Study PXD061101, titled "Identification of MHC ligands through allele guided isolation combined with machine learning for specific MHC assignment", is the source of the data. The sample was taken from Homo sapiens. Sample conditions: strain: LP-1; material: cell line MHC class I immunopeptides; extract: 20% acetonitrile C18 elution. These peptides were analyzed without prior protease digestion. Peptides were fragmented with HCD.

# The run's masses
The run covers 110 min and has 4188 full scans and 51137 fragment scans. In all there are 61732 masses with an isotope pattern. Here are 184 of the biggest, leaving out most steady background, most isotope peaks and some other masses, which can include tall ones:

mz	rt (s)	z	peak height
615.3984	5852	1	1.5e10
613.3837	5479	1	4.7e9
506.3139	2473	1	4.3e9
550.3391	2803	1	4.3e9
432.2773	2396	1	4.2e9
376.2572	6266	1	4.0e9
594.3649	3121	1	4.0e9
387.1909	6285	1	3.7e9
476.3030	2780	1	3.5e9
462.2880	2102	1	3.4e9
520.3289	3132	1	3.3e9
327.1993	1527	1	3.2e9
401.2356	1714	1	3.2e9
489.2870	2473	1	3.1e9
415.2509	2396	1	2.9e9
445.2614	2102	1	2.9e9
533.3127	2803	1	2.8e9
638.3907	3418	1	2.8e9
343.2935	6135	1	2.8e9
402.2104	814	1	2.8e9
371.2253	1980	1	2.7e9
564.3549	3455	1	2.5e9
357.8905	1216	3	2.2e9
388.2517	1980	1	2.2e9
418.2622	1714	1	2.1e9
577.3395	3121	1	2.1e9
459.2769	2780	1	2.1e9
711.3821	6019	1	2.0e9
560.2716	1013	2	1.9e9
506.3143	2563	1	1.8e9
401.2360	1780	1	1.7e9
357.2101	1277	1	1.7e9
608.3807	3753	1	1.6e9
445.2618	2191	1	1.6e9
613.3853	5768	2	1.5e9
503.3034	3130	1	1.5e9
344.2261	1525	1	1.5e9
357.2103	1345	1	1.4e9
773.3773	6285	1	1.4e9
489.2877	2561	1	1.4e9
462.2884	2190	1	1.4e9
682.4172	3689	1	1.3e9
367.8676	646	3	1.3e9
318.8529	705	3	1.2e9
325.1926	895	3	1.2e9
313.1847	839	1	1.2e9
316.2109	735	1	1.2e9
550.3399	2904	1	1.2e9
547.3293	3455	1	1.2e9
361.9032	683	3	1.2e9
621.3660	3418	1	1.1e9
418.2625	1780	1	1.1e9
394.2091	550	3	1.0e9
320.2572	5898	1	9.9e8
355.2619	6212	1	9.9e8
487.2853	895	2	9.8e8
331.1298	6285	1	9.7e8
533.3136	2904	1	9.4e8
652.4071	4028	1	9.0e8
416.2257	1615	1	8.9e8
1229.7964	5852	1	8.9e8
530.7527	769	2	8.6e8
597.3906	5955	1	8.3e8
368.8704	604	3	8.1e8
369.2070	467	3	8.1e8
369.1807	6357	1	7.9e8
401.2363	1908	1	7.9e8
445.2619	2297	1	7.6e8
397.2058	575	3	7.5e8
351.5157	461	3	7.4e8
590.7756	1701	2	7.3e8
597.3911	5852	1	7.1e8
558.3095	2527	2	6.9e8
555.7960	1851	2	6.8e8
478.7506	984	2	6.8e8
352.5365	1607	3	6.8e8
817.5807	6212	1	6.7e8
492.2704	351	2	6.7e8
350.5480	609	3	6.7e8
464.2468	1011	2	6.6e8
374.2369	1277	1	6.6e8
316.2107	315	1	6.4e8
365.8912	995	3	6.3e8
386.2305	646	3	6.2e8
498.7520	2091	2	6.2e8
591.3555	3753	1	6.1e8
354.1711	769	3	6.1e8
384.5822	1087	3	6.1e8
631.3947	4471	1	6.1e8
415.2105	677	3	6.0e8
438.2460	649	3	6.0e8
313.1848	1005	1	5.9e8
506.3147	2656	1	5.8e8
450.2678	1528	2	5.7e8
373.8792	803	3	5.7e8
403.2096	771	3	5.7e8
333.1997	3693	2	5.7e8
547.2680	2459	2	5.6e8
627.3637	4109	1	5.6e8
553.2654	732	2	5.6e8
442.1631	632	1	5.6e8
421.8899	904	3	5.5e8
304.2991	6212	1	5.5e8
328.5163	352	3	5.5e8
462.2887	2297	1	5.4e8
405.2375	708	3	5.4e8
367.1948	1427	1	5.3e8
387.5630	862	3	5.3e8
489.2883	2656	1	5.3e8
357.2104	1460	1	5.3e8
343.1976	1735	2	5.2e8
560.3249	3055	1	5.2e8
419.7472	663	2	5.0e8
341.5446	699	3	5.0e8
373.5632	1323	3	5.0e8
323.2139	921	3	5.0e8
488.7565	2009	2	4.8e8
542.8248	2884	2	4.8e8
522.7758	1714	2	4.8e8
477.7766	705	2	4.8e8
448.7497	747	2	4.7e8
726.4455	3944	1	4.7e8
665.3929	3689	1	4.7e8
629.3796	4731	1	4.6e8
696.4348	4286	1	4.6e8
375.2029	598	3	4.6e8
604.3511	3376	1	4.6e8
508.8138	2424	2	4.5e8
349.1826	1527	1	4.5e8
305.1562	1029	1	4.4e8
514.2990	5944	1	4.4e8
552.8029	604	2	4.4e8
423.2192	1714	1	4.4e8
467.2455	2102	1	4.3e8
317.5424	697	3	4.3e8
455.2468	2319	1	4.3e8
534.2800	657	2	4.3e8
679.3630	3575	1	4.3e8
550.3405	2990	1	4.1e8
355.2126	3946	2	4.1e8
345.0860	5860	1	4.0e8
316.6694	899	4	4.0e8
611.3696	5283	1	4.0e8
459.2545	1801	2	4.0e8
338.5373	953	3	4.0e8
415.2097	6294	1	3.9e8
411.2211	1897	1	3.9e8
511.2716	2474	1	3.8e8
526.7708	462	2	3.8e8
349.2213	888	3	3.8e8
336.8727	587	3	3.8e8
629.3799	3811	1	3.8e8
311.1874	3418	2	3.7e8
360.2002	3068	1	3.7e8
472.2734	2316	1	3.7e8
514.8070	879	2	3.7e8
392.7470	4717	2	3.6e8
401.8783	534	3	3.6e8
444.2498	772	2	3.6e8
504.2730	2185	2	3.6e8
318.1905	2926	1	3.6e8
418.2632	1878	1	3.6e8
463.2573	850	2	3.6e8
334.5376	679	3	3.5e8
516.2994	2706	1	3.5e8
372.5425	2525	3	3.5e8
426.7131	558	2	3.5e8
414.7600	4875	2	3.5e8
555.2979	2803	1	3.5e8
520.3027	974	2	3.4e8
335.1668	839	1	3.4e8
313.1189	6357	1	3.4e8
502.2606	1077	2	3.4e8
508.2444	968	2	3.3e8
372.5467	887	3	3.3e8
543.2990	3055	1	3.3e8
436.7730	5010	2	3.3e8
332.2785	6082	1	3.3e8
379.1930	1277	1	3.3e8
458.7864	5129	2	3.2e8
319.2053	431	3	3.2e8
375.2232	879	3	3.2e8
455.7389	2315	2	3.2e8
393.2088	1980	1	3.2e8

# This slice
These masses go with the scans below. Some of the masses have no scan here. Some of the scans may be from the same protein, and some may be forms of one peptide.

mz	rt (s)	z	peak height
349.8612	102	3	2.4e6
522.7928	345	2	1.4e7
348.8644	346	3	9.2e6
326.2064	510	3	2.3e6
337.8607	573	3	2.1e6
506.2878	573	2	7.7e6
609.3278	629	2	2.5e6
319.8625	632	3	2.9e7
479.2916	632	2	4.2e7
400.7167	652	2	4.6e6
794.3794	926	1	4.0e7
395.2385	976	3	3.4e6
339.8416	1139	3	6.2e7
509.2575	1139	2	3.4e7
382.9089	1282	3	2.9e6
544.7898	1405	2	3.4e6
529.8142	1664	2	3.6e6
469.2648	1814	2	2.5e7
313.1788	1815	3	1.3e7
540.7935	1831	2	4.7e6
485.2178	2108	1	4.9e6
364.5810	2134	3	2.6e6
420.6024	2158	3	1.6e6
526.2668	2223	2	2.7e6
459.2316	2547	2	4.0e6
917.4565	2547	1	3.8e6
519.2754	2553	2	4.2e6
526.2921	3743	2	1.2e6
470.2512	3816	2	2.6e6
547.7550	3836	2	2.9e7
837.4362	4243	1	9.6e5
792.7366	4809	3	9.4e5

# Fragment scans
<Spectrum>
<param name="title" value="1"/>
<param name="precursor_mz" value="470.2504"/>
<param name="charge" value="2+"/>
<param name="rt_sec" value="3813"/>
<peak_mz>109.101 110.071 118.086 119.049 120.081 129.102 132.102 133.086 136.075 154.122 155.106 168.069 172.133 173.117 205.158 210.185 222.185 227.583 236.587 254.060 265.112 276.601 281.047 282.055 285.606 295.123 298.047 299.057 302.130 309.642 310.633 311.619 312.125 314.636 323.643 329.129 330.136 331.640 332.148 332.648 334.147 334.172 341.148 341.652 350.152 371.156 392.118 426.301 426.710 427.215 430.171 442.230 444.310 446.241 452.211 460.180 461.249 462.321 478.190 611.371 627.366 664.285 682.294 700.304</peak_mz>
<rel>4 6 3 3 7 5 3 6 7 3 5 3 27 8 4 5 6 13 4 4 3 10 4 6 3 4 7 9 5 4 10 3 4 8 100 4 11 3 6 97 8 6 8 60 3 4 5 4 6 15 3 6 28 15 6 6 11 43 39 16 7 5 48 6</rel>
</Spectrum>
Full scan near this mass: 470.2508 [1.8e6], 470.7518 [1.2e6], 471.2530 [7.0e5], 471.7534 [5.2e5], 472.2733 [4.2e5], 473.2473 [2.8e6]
Potential peptides: no reliable match

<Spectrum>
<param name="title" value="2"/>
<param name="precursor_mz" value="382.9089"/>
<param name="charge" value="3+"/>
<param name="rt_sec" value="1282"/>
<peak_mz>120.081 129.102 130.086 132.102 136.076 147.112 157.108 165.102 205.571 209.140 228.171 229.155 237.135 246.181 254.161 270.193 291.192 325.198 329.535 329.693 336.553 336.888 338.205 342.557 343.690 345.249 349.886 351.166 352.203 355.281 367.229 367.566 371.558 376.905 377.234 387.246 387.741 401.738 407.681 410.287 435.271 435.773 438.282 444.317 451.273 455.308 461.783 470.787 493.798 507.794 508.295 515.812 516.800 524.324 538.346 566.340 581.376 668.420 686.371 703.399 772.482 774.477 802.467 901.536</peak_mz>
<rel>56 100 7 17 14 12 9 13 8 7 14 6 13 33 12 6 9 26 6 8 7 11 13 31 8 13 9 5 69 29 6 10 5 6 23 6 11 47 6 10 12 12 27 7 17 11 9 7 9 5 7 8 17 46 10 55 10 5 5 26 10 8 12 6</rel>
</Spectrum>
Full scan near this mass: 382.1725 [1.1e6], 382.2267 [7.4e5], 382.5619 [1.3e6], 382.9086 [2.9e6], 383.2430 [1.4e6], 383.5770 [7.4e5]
Potential peptides:
- RPALQHVVKV (prob. 99%)
Protein: Peroxisome assembly protein 12 (PEX12, O00623)
What each peak is: 246.181 -> y2 +KV | 345.249 -> y3 +V | 444.317 -> y4 +V | 581.376 -> y5 +H | 291.192 -> y5^2 | 254.161 -> b2 +RP | 325.198 -> b3 +A | 438.282 -> b4 +L | 566.340 -> b5 +Q | 703.399 -> b6 +H | 352.203 -> b6^2 | 802.467 -> b7 +V | 401.738 -> b7^2 | 901.536 -> b8 +V | 451.273 -> b8^2 | 228.171 -> y2-H2O | 229.155 -> y2-NH3 | 237.135 -> b2-NH3 | 686.371 -> b6-NH3 | 343.690 -> b6-NH3^2 | 410.287 -> a4 | 538.346 -> a5 | 774.477 -> a7 | 376.905 -> precursor-H2O^3 | 377.234 -> precursor-NH3^3

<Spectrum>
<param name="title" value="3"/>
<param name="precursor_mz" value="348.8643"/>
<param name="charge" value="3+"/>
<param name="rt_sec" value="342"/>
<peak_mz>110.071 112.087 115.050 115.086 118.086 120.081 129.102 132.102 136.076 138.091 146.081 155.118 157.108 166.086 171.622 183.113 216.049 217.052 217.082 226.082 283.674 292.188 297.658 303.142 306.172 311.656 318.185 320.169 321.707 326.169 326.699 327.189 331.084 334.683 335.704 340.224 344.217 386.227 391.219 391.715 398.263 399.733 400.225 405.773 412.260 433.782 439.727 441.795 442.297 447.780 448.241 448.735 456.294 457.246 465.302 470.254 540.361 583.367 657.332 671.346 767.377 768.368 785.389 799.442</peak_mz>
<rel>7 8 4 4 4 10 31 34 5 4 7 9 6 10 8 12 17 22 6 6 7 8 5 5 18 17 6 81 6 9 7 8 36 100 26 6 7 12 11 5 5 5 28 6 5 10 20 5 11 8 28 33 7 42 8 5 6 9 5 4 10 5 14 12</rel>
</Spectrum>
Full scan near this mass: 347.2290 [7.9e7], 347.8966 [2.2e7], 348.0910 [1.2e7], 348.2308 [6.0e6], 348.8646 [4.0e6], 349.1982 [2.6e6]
Potential peptides:
- KQRVASENL (prob. 95%)
Protein: Nuclear mitotic apparatus protein 1 (NUMA1, Q14980)
What each peak is: 132.102 -> y1 +L | 583.367 -> b5 | 292.188 -> b5^2 | 335.704 -> b6^2 +S | 799.442 -> b7 +E | 400.225 -> b7^2 | 457.246 -> b8^2 +N | 120.081 -> b2-H2O^2 | 283.674 -> b5-NH3^2 | 326.699 -> b6-H2O^2 | 327.189 -> b6-NH3^2 | 391.219 -> b7-H2O^2 | 391.715 -> b7-NH3^2 | 448.241 -> b8-H2O^2 | 448.735 -> b8-NH3^2 | 112.087 -> imm. R-NH3

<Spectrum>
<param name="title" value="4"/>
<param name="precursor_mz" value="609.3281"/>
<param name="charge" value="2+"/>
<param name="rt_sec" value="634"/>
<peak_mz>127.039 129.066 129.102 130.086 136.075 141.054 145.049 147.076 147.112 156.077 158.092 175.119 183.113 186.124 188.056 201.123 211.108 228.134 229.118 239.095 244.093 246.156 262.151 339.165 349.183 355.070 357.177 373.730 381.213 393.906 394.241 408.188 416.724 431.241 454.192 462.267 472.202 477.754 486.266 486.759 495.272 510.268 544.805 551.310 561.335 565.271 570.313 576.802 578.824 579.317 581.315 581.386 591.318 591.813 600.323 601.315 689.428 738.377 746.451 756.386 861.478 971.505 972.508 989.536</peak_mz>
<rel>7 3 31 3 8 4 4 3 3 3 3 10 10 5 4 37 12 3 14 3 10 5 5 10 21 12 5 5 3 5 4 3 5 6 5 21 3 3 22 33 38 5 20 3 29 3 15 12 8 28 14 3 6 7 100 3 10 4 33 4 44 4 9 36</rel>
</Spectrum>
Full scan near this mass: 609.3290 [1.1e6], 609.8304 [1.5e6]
Potential peptides:
- EVQDGKVISSR (prob. 99%)
Protein: Keratin, type I cytoskeletal 17 (KRT17, Q04695) (or a close relative), a common contaminant
What each peak is: 175.119 -> y1 +R | 262.151 -> y2 +S | 349.183 -> y3 +S | 462.267 -> y4 +I | 561.335 -> y5 +V | 689.428 -> y6 +K | 746.451 -> y7 +G | 373.730 -> y7^2 | 861.478 -> y8 +D | 431.241 -> y8^2 | 989.536 -> y9 +Q | 495.272 -> y9^2 | 544.805 -> y10^2 +V | 229.118 -> b2 +EV | 357.177 -> b3 +Q | 472.202 -> b4 +D | 756.386 -> b7 +GKV | 158.092 -> y1-NH3 | 972.508 -> y9-NH3 | 486.266 -> y9-H2O^2 | 486.759 -> y9-NH3^2 | 211.108 -> b2-H2O | 339.165 -> b3-H2O | 454.192 -> b4-H2O | 738.377 -> b7-H2O | 201.123 -> a2 | 600.323 -> precursor-H2O^2 | 186.124 -> int GK | 228.134 -> int VQ | 244.093 -> int QD

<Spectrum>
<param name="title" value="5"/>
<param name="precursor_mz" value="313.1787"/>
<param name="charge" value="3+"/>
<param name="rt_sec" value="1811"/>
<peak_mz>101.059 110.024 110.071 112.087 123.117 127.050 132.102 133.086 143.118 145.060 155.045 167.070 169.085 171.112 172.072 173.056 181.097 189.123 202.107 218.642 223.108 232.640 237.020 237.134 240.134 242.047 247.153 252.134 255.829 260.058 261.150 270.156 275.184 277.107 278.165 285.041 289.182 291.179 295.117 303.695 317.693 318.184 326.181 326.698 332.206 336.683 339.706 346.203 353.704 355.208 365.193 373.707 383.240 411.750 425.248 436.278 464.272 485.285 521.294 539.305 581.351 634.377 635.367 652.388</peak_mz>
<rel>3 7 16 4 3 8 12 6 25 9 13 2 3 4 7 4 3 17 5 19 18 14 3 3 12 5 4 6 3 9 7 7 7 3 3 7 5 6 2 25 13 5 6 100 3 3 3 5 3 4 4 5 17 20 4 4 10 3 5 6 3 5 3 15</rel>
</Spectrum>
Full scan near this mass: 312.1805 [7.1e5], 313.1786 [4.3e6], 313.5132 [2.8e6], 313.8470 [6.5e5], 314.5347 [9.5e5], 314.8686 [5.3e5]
Potential peptides:
- DGIARVHGL (prob. 99%)
Protein: ATP synthase F(1) complex subunit alpha, mitochondrial (ATP5F1A, P25705)
What each peak is: 132.102 -> y1 +L | 189.123 -> y2 +G | 326.181 -> y3 +H | 425.248 -> y4 +V | 581.351 -> y5 +R | 291.179 -> y5^2 | 652.388 -> y6 +A | 326.698 -> y6^2 | 383.240 -> y7^2 +I | 255.829 -> y7^3 | 411.750 -> y8^2 +G | 173.056 -> b2 +DG | 171.112 -> y2-H2O | 635.367 -> y6-NH3 | 318.184 -> y6-NH3^2 | 155.045 -> b2-H2O | 145.060 -> a2 | 237.134 -> int VH | 464.272 -> int ARVH | 110.071 -> imm. H | 112.087 -> imm. R-NH3

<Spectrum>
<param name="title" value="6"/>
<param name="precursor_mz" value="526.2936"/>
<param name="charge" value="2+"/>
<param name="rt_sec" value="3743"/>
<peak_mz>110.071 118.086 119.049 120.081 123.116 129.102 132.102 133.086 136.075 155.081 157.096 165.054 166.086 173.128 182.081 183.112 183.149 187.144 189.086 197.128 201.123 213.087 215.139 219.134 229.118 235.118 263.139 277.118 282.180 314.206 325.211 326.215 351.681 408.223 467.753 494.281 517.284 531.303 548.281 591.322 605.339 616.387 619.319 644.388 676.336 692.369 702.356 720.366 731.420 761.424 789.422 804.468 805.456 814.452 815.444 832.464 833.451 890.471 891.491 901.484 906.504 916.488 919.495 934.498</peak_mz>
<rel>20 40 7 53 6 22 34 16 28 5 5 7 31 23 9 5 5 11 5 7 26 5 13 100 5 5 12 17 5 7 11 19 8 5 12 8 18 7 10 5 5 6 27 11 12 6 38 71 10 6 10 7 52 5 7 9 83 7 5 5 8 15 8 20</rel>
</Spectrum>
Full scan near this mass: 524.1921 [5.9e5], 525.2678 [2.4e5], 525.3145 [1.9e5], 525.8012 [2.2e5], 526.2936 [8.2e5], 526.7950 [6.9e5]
Potential peptides:
- DRYLATLTV (prob. 95%)
Protein: Interleukin-6 receptor subunit beta (IL6ST, P40189)
What each peak is: 118.086 -> y1 +V | 219.134 -> y2 +T | 548.281 -> b4 | 619.319 -> b5 +A | 720.366 -> b6 +T | 833.451 -> b7 +L | 934.498 -> b8 +T | 467.753 -> b8^2 | 201.123 -> y2-H2O | 314.206 -> y3-H2O | 702.356 -> b6-H2O | 351.681 -> b6-H2O^2 | 815.444 -> b7-H2O | 408.223 -> b7-H2O^2 | 916.488 -> b8-H2O | 591.322 -> a5 | 692.369 -> a6 | 805.456 -> a7 | 906.504 -> a8 | 517.284 -> precursor-H2O^2 | 187.144 -> int TL-CO | 197.128 -> int TL-H2O | 215.139 -> int TL | 136.075 -> imm. Y

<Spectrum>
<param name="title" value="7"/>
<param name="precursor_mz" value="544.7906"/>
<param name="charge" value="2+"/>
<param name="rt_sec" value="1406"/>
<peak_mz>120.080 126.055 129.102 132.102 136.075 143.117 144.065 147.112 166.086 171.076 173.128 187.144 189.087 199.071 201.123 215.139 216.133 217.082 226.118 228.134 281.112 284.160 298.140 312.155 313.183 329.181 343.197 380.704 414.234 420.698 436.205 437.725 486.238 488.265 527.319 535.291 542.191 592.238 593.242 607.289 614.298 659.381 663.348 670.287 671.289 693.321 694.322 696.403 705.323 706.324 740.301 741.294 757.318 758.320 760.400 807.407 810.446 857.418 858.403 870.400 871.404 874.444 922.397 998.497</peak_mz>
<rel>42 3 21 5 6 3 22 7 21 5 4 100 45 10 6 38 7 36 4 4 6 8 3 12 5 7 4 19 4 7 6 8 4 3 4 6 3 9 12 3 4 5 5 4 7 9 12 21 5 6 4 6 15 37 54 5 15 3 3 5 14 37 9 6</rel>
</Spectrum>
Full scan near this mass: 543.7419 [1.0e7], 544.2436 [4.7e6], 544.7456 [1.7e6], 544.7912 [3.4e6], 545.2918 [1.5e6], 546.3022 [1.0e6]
Potential peptides:
- TLNPQM[Oxidation]LQK (prob. 99%)
Protein: Protein SDA1 homolog (SDAD1, Q9NVU7)
What each peak is: 147.112 -> y1 +K | 535.291 -> y4 +M[Oxidation]LQ | 663.348 -> y5 +Q | 760.400 -> y6 +P | 380.704 -> y6^2 | 874.444 -> y7 +N | 437.725 -> y7^2 | 215.139 -> b2 +TL | 329.181 -> b3 +N | 129.102 -> y1-H2O | 696.403 -> y6-CH4SO | 810.446 -> y7-CH4SO | 857.418 -> y7-NH3 | 312.155 -> b3-NH3 | 187.144 -> a2 | 486.238 -> int PQM[Oxidation]L | 614.298 -> int PQM[Oxidation]LQ

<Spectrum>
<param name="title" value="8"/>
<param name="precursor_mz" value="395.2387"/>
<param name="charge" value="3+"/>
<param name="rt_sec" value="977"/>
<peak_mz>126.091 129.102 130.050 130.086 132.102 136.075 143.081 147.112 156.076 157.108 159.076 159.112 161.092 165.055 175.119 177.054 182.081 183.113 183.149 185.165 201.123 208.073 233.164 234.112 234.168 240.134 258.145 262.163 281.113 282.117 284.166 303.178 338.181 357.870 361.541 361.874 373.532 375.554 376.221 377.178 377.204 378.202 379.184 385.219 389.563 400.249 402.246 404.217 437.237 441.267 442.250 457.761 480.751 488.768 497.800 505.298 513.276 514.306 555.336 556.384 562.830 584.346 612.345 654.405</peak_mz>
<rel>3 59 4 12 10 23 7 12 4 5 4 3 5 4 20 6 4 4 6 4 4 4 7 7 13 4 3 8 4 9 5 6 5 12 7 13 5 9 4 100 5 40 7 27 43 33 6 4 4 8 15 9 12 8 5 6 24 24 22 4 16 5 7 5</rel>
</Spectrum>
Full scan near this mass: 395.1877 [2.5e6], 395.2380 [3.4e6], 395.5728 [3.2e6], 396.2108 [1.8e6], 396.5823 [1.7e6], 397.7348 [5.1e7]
Potential peptides:
- RRELVQVQR (prob. 60%)
- REVQLRVQR (prob. 40%)
Different peptides fit this precursor.
Protein: 3'-5' exoribonuclease HELZ2 (HELZ2, Q9BYK8), if the peptide is right
What each peak is (top candidate): 175.119 -> y1 +R | 303.178 -> y2 +Q | 402.246 -> y3 +V | 514.306 -> y8^2 | 157.108 -> b2^2 +RR | 442.250 -> b3 +E | 555.336 -> b4 +L | 654.405 -> b5 +V | 441.267 -> b7^2 +QV | 505.298 -> b8^2 +Q | 385.219 -> y3-NH3 | 513.276 -> y4-NH3 | 612.345 -> y5-NH3 | 389.563 -> precursor-NH3^3

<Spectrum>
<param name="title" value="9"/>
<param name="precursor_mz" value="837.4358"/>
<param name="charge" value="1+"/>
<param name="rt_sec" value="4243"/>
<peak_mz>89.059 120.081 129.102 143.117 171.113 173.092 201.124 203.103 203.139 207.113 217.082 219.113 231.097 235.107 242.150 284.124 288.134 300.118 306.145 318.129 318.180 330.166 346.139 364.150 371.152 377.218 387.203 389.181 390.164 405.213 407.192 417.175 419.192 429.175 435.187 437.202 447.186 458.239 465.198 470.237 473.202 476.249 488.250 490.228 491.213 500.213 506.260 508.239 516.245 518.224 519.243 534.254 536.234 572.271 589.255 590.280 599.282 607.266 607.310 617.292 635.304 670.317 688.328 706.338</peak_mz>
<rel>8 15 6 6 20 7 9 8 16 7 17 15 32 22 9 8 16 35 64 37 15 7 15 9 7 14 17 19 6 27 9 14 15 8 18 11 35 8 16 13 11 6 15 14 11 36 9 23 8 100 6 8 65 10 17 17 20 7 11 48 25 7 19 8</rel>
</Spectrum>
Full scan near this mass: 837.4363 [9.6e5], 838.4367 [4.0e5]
Potential peptides:
- TESFAVAL (prob. 98%)
Protein: Anaphase-promoting complex subunit 5 (ANAPC5, Q9UJX4)
What each peak is: 203.139 -> y2 +AL | 231.097 -> b2 +TE | 318.129 -> b3 +S | 465.198 -> b4 +F | 536.234 -> b5 +A | 635.304 -> b6 +V | 706.338 -> b7 +A | 447.186 -> b4-H2O | 518.224 -> b5-H2O | 617.292 -> b6-H2O | 688.328 -> b7-H2O | 203.103 -> a2 | 437.202 -> a4 | 508.239 -> a5 | 607.310 -> a6 | 242.150 -> int AVA | 288.134 -> int SFA-H2O | 306.145 -> int SFA | 318.180 -> int FAV | 346.139 -> int ESF-H2O | 364.150 -> int ESF | 405.213 -> int SFAV | 435.187 -> int ESFA | 120.081 -> imm. F

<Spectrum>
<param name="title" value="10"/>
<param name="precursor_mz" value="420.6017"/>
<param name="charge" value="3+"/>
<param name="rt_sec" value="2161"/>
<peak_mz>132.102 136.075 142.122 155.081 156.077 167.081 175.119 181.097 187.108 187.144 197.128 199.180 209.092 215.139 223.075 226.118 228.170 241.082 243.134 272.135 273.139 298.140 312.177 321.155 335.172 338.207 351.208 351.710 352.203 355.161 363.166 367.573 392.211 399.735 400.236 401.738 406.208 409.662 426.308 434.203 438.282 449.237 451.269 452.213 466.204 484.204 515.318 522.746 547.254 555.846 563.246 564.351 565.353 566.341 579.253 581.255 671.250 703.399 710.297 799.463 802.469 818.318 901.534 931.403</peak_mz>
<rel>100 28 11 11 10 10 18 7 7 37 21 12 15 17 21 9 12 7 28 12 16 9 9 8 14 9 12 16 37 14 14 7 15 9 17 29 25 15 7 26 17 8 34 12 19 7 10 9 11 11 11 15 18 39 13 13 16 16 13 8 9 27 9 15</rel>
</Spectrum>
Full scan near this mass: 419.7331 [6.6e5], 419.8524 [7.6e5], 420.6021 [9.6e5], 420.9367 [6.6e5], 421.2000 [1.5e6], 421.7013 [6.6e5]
Against scan 2, the neutral mass is about 113.08 Da heavier. Shared peaks include scan 2's b4, b5, b6, b6^2, b7, b7^2, b8 and b8^2.
Potential peptides:
- RPALQHVVKVL (prob. 99%)
Protein: Peroxisome assembly protein 12 (PEX12, O00623)
What each peak is: 132.102 -> y1 +L | 438.282 -> b4 | 566.341 -> b5 +Q | 703.399 -> b6 +H | 352.203 -> b6^2 | 802.469 -> b7 +V | 401.738 -> b7^2 | 901.534 -> b8 +V | 451.269 -> b8^2 | 515.318 -> b9^2 +K | 555.846 -> b10-H2O^2 | 426.308 -> int VVKV

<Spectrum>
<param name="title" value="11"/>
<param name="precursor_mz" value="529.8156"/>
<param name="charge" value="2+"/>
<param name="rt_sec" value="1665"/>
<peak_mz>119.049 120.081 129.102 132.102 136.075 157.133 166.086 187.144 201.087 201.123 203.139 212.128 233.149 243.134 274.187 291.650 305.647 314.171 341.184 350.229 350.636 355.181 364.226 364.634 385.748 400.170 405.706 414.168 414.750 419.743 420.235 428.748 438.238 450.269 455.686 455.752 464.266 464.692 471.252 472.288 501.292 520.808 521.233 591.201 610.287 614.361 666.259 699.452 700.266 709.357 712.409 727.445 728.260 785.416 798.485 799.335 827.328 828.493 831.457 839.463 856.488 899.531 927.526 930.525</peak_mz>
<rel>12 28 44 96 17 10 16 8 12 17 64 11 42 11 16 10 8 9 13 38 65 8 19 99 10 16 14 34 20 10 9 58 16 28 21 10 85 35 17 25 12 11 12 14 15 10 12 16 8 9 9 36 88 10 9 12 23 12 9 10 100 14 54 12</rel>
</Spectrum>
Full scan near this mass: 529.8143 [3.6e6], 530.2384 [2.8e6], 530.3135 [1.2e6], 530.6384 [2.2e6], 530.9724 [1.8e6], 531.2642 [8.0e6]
Potential peptides:
- KVRETIEAL (prob. 95%)
Protein: Phospholipid-transporting ATPase IF (ATP11B, Q9Y2G3)
What each peak is: 132.102 -> y1 +L | 203.139 -> y2 +A | 831.457 -> y7 | 930.525 -> y8 +V | 614.361 -> b5 | 727.445 -> b6 +I | 364.226 -> b6^2 | 856.488 -> b7 +E | 428.748 -> b7^2 | 927.526 -> b8 +A | 464.266 -> b8^2 | 314.171 -> y3-H2O | 839.463 -> b7-NH3 | 419.743 -> b7-H2O^2 | 420.235 -> b7-NH3^2 | 455.752 -> b8-NH3^2 | 699.452 -> a6 | 828.493 -> a7 | 899.531 -> a8 | 520.808 -> precursor-H2O^2

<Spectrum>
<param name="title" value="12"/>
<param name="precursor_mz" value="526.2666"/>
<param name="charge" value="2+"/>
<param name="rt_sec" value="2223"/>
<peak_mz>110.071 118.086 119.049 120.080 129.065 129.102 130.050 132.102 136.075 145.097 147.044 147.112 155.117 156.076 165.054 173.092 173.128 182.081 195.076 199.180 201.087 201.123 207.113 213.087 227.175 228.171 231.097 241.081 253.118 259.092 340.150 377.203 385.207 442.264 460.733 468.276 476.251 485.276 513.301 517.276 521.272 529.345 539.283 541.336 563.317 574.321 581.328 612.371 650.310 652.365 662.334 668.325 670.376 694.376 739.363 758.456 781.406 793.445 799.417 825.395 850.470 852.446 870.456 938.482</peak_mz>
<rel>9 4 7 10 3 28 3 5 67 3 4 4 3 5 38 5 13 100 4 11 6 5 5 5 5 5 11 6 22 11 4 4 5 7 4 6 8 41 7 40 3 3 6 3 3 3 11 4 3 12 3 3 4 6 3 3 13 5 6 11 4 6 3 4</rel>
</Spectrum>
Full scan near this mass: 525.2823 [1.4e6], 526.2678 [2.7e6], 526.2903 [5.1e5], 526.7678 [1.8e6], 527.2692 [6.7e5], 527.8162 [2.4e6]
Potential peptides:
- EEVKIAEAY (prob. 99%)
Protein: ADP-ribosylation factor-binding protein GGA1 (GGA1, Q9UJY5)
What each peak is: 182.081 -> y1 +Y | 253.118 -> y2 +A | 694.376 -> y6 | 793.445 -> y7 +V | 259.092 -> b2 +EE | 670.376 -> b6 | 799.417 -> b7 +E | 870.456 -> b8 +A | 241.081 -> b2-H2O | 340.150 -> b3-H2O | 581.328 -> b5-H2O | 652.365 -> b6-H2O | 781.406 -> b7-H2O | 852.446 -> b8-H2O | 231.097 -> a2 | 173.092 -> int AE-CO | 201.087 -> int AE | 228.171 -> int VK | 385.207 -> int IAEA | 442.264 -> int KIAE | 136.075 -> imm. Y

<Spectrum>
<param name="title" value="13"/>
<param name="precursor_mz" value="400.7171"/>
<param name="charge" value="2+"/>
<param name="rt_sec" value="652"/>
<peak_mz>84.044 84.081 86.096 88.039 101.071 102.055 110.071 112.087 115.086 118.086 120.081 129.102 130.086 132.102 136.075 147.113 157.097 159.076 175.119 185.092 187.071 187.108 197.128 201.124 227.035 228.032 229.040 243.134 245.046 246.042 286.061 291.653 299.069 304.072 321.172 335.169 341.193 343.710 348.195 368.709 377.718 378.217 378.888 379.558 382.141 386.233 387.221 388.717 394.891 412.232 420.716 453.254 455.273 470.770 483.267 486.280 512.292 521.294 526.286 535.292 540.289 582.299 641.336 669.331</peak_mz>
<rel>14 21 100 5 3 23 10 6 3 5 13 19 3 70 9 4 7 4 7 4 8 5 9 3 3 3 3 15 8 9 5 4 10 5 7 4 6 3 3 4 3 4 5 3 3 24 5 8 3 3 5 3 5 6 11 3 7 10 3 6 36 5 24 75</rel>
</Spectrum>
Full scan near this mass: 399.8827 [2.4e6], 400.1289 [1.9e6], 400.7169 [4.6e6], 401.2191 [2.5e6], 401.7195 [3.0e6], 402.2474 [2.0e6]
Potential peptides:
- SPRAAGEL (prob. 98%)
Protein: Tubby-related protein 4 (TULP4, Q9NRJ4)
What each peak is: 132.102 -> y1 +L | 185.092 -> b2 +SP | 341.193 -> b3 +R | 412.232 -> b4 +A | 483.267 -> b5 +A | 540.289 -> b6 +G | 669.331 -> b7 +E | 335.169 -> b7^2 | 243.134 -> y2-H2O | 348.195 -> y7-H2O^2 | 157.097 -> a2 | 455.273 -> a5 | 512.292 -> a6 | 641.336 -> a7 | 159.076 -> int GE-CO | 187.071 -> int GE | 453.254 -> int PRAAG | 582.299 -> int PRAAGE | 84.044 -> imm. E-H2O | 86.096 -> imm. L/I | 102.055 -> imm. E | 112.087 -> imm. R-NH3

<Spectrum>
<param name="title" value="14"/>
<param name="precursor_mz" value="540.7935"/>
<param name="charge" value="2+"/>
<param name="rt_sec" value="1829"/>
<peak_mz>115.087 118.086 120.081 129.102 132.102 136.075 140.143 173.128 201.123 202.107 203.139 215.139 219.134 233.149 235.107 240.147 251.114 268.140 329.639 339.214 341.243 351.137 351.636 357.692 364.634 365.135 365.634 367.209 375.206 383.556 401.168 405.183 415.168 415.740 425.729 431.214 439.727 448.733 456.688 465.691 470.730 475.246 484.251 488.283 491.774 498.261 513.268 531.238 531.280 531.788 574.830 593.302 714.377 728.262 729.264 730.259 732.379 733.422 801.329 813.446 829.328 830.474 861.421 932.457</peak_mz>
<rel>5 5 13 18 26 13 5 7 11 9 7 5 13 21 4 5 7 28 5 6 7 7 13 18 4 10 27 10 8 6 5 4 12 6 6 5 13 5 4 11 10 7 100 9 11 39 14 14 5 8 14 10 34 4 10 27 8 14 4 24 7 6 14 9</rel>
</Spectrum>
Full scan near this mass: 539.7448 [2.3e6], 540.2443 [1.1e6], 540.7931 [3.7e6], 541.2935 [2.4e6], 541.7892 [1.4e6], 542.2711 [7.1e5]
Potential peptides:
- [Gln->pyro-Glu]-QRVPEREAL (prob. 99%)
Protein: Medium-chain acyl-CoA ligase ACSF2, mitochondrial (ACSF2, Q96CM8)
What each peak is: 132.102 -> y1 +L | 203.139 -> y2 +A | 488.283 -> y4 +RE | 714.377 -> y6 +PE | 357.692 -> y6^2 | 813.446 -> y7 +V | 268.140 -> b2 +[Gln->pyro-Glu]-QR | 367.209 -> b3 +V | 593.302 -> b5 +PE | 375.206 -> b6^2 +R | 439.727 -> b7^2 +E | 475.246 -> b8^2 +A | 251.114 -> b2-NH3 | 732.379 -> b6-NH3 | 861.421 -> b7-NH3 | 431.214 -> b7-NH3^2 | 932.457 -> b8-NH3 | 240.147 -> a2 | 339.214 -> a3 | 531.788 -> precursor-H2O^2

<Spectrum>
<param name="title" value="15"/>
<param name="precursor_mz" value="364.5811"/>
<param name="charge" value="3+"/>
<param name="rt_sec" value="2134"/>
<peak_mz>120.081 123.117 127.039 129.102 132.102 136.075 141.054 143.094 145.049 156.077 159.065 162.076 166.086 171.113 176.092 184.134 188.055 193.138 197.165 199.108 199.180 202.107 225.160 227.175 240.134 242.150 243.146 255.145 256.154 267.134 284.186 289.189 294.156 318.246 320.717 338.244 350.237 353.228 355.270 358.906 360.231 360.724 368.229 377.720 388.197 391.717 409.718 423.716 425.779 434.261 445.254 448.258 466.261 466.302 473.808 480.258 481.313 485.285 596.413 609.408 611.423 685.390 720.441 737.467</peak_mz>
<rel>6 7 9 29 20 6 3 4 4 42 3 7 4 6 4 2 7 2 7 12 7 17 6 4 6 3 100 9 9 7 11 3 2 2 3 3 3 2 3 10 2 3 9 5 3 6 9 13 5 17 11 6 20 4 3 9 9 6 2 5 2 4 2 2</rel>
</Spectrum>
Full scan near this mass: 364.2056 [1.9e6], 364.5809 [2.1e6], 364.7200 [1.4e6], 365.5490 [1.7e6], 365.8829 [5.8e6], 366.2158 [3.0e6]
Potential peptides:
- KLLQKLLVH (prob. 99%)
Protein: Anaphase-promoting complex subunit 5 (ANAPC5, Q9UJX4)
What each peak is: 156.077 -> y1 +H | 255.145 -> y2 +V | 368.229 -> y3 +L | 481.313 -> y4 +L | 609.408 -> y5 +K | 737.467 -> y6 +Q | 425.779 -> y7^2 +L | 355.270 -> b3 +KLL | 611.423 -> b5 +QK | 720.441 -> y6-NH3 | 360.724 -> y6-NH3^2 | 473.808 -> y8-NH3^2 | 225.160 -> b2-NH3 | 338.244 -> b3-NH3 | 466.302 -> b4-NH3 | 358.906 -> precursor-NH3^3

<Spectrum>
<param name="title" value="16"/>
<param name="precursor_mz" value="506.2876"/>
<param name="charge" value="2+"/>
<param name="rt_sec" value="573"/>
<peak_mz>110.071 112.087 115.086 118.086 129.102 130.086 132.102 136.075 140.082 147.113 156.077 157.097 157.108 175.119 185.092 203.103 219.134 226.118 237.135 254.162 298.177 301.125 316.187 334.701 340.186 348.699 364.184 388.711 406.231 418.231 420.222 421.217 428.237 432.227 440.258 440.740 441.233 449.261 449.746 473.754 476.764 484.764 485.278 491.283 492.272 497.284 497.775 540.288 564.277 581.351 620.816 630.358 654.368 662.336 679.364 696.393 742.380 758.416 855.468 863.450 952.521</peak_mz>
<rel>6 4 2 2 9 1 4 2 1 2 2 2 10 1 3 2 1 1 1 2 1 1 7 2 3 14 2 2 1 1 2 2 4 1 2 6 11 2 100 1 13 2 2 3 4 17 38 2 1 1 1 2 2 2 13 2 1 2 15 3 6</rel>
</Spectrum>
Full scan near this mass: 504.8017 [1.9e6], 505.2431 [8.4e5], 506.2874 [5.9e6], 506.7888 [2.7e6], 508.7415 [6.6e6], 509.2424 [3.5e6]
Potential peptides:
- RPQSARPSI (prob. 99%)
Protein: Erbin (ERBIN, Q96RT1)
What each peak is: 132.102 -> y1 +I | 219.134 -> y2 +S | 316.187 -> y3 +P | 630.358 -> y6 +SAR | 758.416 -> y7 +Q | 855.468 -> y8 +P | 428.237 -> y8^2 | 254.162 -> b2 +RP | 540.288 -> b5 +QSA | 696.393 -> b6 +R | 348.699 -> b6^2 | 440.740 -> b8^2 +PS | 298.177 -> y3-H2O | 237.135 -> b2-NH3 | 679.364 -> b6-NH3 | 340.186 -> b6-NH3^2 | 388.711 -> b7-NH3^2 | 863.450 -> b8-NH3 | 432.227 -> b8-NH3^2 | 497.284 -> precursor-H2O^2 | 497.775 -> precursor-NH3^2 | 112.087 -> imm. R-NH3

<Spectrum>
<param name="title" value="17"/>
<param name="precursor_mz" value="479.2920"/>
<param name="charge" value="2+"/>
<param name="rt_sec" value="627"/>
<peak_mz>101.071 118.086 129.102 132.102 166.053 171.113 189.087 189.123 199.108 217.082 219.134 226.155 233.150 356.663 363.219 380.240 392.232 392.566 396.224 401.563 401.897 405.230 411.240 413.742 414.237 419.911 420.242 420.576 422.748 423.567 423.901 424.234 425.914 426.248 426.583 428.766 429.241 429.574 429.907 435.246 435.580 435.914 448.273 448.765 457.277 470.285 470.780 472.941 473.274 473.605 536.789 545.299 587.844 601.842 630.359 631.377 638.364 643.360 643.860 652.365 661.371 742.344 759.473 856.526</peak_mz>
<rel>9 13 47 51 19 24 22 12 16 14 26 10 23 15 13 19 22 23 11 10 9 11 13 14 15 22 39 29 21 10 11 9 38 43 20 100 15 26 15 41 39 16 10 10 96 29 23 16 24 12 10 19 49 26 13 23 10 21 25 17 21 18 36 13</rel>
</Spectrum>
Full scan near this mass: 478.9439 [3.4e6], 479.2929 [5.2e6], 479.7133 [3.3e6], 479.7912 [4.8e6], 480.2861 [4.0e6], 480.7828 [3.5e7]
Potential peptides:
- TPKKLGNSL (prob. 98%)
Protein: Nuclear mitotic apparatus protein 1 (NUMA1, Q14980)
What each peak is: 132.102 -> y1 +L | 219.134 -> y2 +S | 631.377 -> y6 | 759.473 -> y7 +K | 380.240 -> y7^2 | 856.526 -> y8 +P | 428.766 -> y8^2 | 199.108 -> b2 +TP | 413.742 -> b8^2 | 405.230 -> b8-NH3^2 | 171.113 -> a2 | 470.285 -> precursor-H2O^2 | 470.780 -> precursor-NH3^2

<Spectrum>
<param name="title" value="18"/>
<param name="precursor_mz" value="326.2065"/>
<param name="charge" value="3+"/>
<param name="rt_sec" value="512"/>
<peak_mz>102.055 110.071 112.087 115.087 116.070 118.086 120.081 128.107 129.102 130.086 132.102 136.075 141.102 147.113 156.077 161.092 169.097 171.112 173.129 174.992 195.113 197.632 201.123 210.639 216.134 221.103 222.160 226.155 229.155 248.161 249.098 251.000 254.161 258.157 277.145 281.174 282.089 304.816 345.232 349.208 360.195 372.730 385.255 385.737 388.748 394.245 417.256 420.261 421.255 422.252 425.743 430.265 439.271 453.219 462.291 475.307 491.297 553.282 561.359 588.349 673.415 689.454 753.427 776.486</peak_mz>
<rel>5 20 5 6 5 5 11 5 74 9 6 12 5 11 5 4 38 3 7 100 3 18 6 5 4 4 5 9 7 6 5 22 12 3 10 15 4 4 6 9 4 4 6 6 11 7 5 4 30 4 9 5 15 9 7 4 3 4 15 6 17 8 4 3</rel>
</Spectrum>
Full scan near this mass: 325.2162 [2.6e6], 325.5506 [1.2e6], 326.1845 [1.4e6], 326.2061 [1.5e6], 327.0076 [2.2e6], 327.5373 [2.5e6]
Potential peptides:
- VTSKVLTTK (prob. 99%)
Protein: Trafficking protein particle complex subunit 9 (TRAPPC9, Q96Q05)
What each peak is: 147.113 -> y1 +K | 248.161 -> y2 +T | 349.208 -> y3 +T | 462.291 -> y4 +L | 561.359 -> y5 +V | 689.454 -> y6 +K | 345.232 -> y6^2 | 776.486 -> y7 +S | 388.748 -> y7^2 | 439.271 -> y8^2 +T | 201.123 -> b2 +VT | 129.102 -> y1-H2O | 130.086 -> y1-NH3 | 116.070 -> y2-NH3^2 | 430.265 -> y8-H2O^2 | 173.129 -> a2

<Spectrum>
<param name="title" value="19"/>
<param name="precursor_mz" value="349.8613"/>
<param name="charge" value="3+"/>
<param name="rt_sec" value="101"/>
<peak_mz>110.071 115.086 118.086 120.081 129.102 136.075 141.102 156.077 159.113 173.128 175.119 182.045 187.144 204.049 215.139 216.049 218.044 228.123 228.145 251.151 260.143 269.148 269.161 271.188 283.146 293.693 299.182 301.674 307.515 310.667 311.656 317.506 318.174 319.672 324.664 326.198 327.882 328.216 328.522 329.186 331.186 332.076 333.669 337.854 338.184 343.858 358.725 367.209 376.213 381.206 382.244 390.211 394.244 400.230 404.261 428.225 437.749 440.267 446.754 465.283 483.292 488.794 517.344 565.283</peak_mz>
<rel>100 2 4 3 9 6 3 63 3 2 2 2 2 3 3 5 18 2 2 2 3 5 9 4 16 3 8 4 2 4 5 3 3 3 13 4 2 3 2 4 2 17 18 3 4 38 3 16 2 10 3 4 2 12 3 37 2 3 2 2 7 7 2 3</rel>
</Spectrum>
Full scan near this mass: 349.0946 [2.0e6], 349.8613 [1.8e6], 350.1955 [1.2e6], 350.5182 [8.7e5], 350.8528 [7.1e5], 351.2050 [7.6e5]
Potential peptides:
- RAAEHTLLH (prob. 99%)
Protein: 3'-5' exoribonuclease HELZ2 (HELZ2, Q9BYK8)
What each peak is: 156.077 -> y1 +H | 269.161 -> y2 +L | 382.244 -> y3 +L | 483.292 -> y4 +T | 228.145 -> b2 +RA | 299.182 -> b3 +A | 428.225 -> b4 +E | 565.283 -> b5 +H | 283.146 -> b5^2 | 333.669 -> b6^2 +T | 390.211 -> b7^2 +L | 446.754 -> b8^2 +L | 251.151 -> y2-H2O | 465.283 -> y4-H2O | 301.674 -> y5-H2O^2 | 324.664 -> b6-H2O^2 | 381.206 -> b7-H2O^2 | 437.749 -> b8-H2O^2 | 271.188 -> a3 | 400.230 -> a4 | 343.858 -> precursor-H2O^3 | 187.144 -> int TL-CO | 215.139 -> int TL | 110.071 -> imm. H

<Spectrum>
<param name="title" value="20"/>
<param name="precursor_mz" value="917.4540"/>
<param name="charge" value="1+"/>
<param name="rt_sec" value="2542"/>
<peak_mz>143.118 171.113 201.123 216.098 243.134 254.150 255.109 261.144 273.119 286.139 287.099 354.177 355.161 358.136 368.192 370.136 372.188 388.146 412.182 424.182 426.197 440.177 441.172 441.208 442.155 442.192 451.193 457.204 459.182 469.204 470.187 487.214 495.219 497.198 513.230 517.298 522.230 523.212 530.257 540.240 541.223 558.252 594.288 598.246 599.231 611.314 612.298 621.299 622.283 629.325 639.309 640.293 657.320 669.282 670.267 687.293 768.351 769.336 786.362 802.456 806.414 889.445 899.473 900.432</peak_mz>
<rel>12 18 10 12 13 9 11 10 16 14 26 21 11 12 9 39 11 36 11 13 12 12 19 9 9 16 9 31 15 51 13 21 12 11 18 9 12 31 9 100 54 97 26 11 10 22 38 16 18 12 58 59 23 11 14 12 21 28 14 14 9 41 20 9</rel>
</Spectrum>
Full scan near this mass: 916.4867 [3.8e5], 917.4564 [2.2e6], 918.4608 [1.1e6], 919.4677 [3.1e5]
Potential peptides:
- AVDGNTVEL (prob. 99%)
Protein: Heterogeneous nuclear ribonucleoprotein A0 (HNRNPA0, Q13151)
What each peak is: 261.144 -> y2 +EL | 171.113 -> b2 +AV | 286.139 -> b3 +D | 457.204 -> b5 +GN | 558.252 -> b6 +T | 657.320 -> b7 +V | 786.362 -> b8 +E | 243.134 -> y2-H2O | 440.177 -> b5-NH3 | 540.240 -> b6-H2O | 541.223 -> b6-NH3 | 639.309 -> b7-H2O | 640.293 -> b7-NH3 | 768.351 -> b8-H2O | 769.336 -> b8-NH3 | 143.118 -> a2 | 530.257 -> a6 | 629.325 -> a7 | 900.432 -> precursor-NH3 | 201.123 -> int TV | 216.098 -> int NT | 255.109 -> int GNT-H2O | 273.119 -> int GNT | 287.099 -> int DGN | 372.188 -> int GNTV | 388.146 -> int DGNT

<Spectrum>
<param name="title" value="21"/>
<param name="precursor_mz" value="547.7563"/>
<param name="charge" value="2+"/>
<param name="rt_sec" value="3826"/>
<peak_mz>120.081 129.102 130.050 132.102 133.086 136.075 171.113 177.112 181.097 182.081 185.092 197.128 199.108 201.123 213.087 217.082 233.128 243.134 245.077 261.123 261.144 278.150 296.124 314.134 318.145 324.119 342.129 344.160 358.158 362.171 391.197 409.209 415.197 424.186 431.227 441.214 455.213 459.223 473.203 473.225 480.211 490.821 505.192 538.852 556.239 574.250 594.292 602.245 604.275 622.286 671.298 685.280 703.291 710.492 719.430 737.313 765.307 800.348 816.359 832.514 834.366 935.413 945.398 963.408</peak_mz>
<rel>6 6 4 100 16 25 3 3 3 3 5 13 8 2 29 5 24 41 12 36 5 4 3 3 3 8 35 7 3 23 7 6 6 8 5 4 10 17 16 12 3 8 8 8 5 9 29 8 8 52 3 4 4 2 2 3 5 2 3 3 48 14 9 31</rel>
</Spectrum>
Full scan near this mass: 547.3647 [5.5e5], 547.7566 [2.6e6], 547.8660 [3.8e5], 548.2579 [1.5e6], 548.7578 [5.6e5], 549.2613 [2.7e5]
Potential peptides:
- YPTPYPDEL (prob. 75%)
- PYTPYPDEL (prob. 20%)
These differ by one swap of neighbours.
Protein: Erbin (ERBIN, Q96RT1), if the peptide is right
What each peak is (top candidate): 132.102 -> y1 +L | 261.144 -> y2 +E | 473.225 -> y4 +PD | 261.123 -> b2 +YP | 362.171 -> b3 +T | 459.223 -> b4 +P | 622.286 -> b5 +Y | 834.366 -> b7 +PD | 963.408 -> b8 +E | 243.134 -> y2-H2O | 358.158 -> y3-H2O | 455.213 -> y4-H2O | 344.160 -> b3-H2O | 441.214 -> b4-H2O | 604.275 -> b5-H2O | 816.359 -> b7-H2O | 945.398 -> b8-H2O | 233.128 -> a2 | 431.227 -> a4 | 594.292 -> a5 | 935.413 -> a8 | 171.113 -> int PT-CO | 181.097 -> int PT-H2O | 185.092 -> int PD-CO | 199.108 -> int PT | 213.087 -> int PD | 217.082 -> int DE-CO | 245.077 -> int DE | 324.119 -> int PDE-H2O | 342.129 -> int PDE | 473.203 -> int PYPD | 505.192 -> int YPDE | 602.245 -> int PYPDE | 671.298 -> int PTPYPD | 136.075 -> imm. Y

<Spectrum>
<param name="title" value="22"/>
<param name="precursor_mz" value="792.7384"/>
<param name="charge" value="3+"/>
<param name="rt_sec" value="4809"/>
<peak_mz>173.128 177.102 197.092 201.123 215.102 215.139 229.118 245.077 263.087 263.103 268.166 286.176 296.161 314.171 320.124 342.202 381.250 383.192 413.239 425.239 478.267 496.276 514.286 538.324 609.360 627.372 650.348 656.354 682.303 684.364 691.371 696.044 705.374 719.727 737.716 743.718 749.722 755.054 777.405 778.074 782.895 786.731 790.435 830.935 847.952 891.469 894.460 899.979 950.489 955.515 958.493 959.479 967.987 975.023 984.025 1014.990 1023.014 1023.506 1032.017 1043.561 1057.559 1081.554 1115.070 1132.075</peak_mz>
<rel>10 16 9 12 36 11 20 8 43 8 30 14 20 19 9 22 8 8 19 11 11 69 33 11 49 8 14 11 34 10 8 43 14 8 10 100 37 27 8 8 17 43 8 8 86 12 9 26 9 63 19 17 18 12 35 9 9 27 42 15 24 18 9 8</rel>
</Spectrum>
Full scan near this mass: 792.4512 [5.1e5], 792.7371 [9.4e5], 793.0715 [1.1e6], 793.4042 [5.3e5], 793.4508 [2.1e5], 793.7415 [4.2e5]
Potential peptides:
- [Acetyl]-ATVQQLEGRWRLVDSKGFDE (prob. 99%)
Protein: Fatty acid-binding protein 5 (FABP5, Q01469)
What each peak is: 263.087 -> y2 +DE | 682.303 -> y6 | 782.895 -> y13^2 | 967.987 -> y16^2 +QLE | 1032.017 -> y17^2 +Q | 1081.554 -> y18^2 +V | 1132.075 -> y19^2 +T | 755.054 -> y19^3 | 215.102 -> b2 +[Acetyl]-AT | 314.171 -> b3 +V | 684.364 -> b11^2 | 790.435 -> b13^2 +LV | 847.952 -> b14^2 +D | 891.469 -> b15^2 +S | 955.515 -> b16^2 +K | 984.025 -> b17^2 +G | 1057.559 -> b18^2 +F | 1115.070 -> b19^2 +D | 245.077 -> y2-H2O | 959.479 -> y16-NH3^2 | 1023.014 -> y17-H2O^2 | 1023.506 -> y17-NH3^2 | 197.092 -> b2-H2O | 296.161 -> b3-H2O | 975.023 -> b17-H2O^2 | 286.176 -> a3 | 786.731 -> precursor-H2O^3 | 173.128 -> int TV-CO | 201.123 -> int TV | 263.103 -> int FD | 320.124 -> int GFD

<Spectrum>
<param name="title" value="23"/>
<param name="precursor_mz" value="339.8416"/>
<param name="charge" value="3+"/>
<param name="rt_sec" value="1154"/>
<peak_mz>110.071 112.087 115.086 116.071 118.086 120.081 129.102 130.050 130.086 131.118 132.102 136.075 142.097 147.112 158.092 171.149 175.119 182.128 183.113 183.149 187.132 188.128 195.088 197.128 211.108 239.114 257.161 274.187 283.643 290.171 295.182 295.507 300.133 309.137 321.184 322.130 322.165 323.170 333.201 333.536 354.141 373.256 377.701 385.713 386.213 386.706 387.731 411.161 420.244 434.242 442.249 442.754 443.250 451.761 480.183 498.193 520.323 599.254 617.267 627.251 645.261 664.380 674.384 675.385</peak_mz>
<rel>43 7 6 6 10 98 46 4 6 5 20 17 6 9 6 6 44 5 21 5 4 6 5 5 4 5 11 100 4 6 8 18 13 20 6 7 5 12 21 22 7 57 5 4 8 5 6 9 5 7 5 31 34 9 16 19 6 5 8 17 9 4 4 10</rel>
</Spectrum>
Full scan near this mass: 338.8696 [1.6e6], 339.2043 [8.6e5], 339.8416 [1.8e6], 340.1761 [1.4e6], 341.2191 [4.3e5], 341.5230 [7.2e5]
Potential peptides:
- DTHGSFVVR (prob. 99%)
Protein: Nucleolar protein 9 (NOP9, Q86U38)
What each peak is: 175.119 -> y1 +R | 274.187 -> y2 +V | 373.256 -> y3 +V | 187.132 -> y3^2 | 520.323 -> y4 +F | 664.380 -> y6 +GS | 354.141 -> b3 +DTH | 411.161 -> b4 +G | 498.193 -> b5 +S | 645.261 -> b6 +F | 158.092 -> y1-NH3 | 257.161 -> y2-NH3 | 480.183 -> b5-H2O | 627.251 -> b6-H2O | 617.267 -> a6 | 195.088 -> int HG | 239.114 -> int TH | 110.071 -> imm. H | 112.087 -> imm. R-NH3 | 120.081 -> imm. F

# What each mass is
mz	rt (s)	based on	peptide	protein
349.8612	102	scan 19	RAAEHTLLH	HELZ2
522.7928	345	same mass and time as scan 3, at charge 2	KQRVASENL	NUMA1
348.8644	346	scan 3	KQRVASENL	NUMA1
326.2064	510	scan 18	VTSKVLTTK	TRAPPC9
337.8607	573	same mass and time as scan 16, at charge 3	RPQSARPSI	ERBIN
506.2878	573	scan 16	RPQSARPSI	ERBIN
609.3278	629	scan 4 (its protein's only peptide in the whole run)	EVQDGKVISSR	KRT17 (or a close relative), a contaminant (rests on one peptide)
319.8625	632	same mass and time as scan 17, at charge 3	TPKKLGNSL	NUMA1
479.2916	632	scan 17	TPKKLGNSL	NUMA1
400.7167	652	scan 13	SPRAAGEL	TULP4
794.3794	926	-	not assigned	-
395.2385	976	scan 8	RRELVQVQR (uncertain)	HELZ2, if the peptide is right
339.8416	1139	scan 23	DTHGSFVVR	NOP9
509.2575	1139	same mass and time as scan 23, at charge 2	DTHGSFVVR	NOP9
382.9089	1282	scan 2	RPALQHVVKV	PEX12
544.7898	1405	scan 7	TLNPQM[Oxidation]LQK	SDAD1
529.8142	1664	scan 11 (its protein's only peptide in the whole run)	KVRETIEAL	ATP11B (rests on one peptide)
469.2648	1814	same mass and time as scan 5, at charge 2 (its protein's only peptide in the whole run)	DGIARVHGL	ATP5F1A (rests on one peptide)
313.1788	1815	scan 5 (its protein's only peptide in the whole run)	DGIARVHGL	ATP5F1A (rests on one peptide)
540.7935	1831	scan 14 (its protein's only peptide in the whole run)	[Gln->pyro-Glu]-QRVPEREAL	ACSF2 (rests on one peptide)
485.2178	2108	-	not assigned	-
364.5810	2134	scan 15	KLLQKLLVH	ANAPC5
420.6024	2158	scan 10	RPALQHVVKVL	PEX12
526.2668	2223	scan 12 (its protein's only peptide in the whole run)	EEVKIAEAY	GGA1 (rests on one peptide)
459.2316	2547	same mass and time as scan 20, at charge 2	AVDGNTVEL	HNRNPA0
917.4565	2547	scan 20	AVDGNTVEL	HNRNPA0
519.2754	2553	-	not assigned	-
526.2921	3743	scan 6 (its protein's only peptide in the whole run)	DRYLATLTV	IL6ST (rests on one peptide)
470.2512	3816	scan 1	not assigned	-
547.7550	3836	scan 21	YPTPYPDEL (uncertain)	ERBIN, if the peptide is right
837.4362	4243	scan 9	TESFAVAL	ANAPC5
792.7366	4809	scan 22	[Acetyl]-ATVQQLEGRWRLVDSKGFDE	FABP5

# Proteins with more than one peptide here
- Scans 2 and 10: 2 peptides of Peroxisome assembly protein 12 (PEX12, O00623). These scans cover residues 34-44 of its 359 residues.
- Scans 3 and 17: 2 peptides of Nuclear mitotic apparatus protein 1 (NUMA1, Q14980). These scans cover residues 1303-1311 and 2055-2063 of its 2115 residues.
- Scans 9 and 15: 2 peptides of Anaphase-promoting complex subunit 5 (ANAPC5, Q9UJX4). These scans cover residues 463-470 and 562-570 of its 755 residues.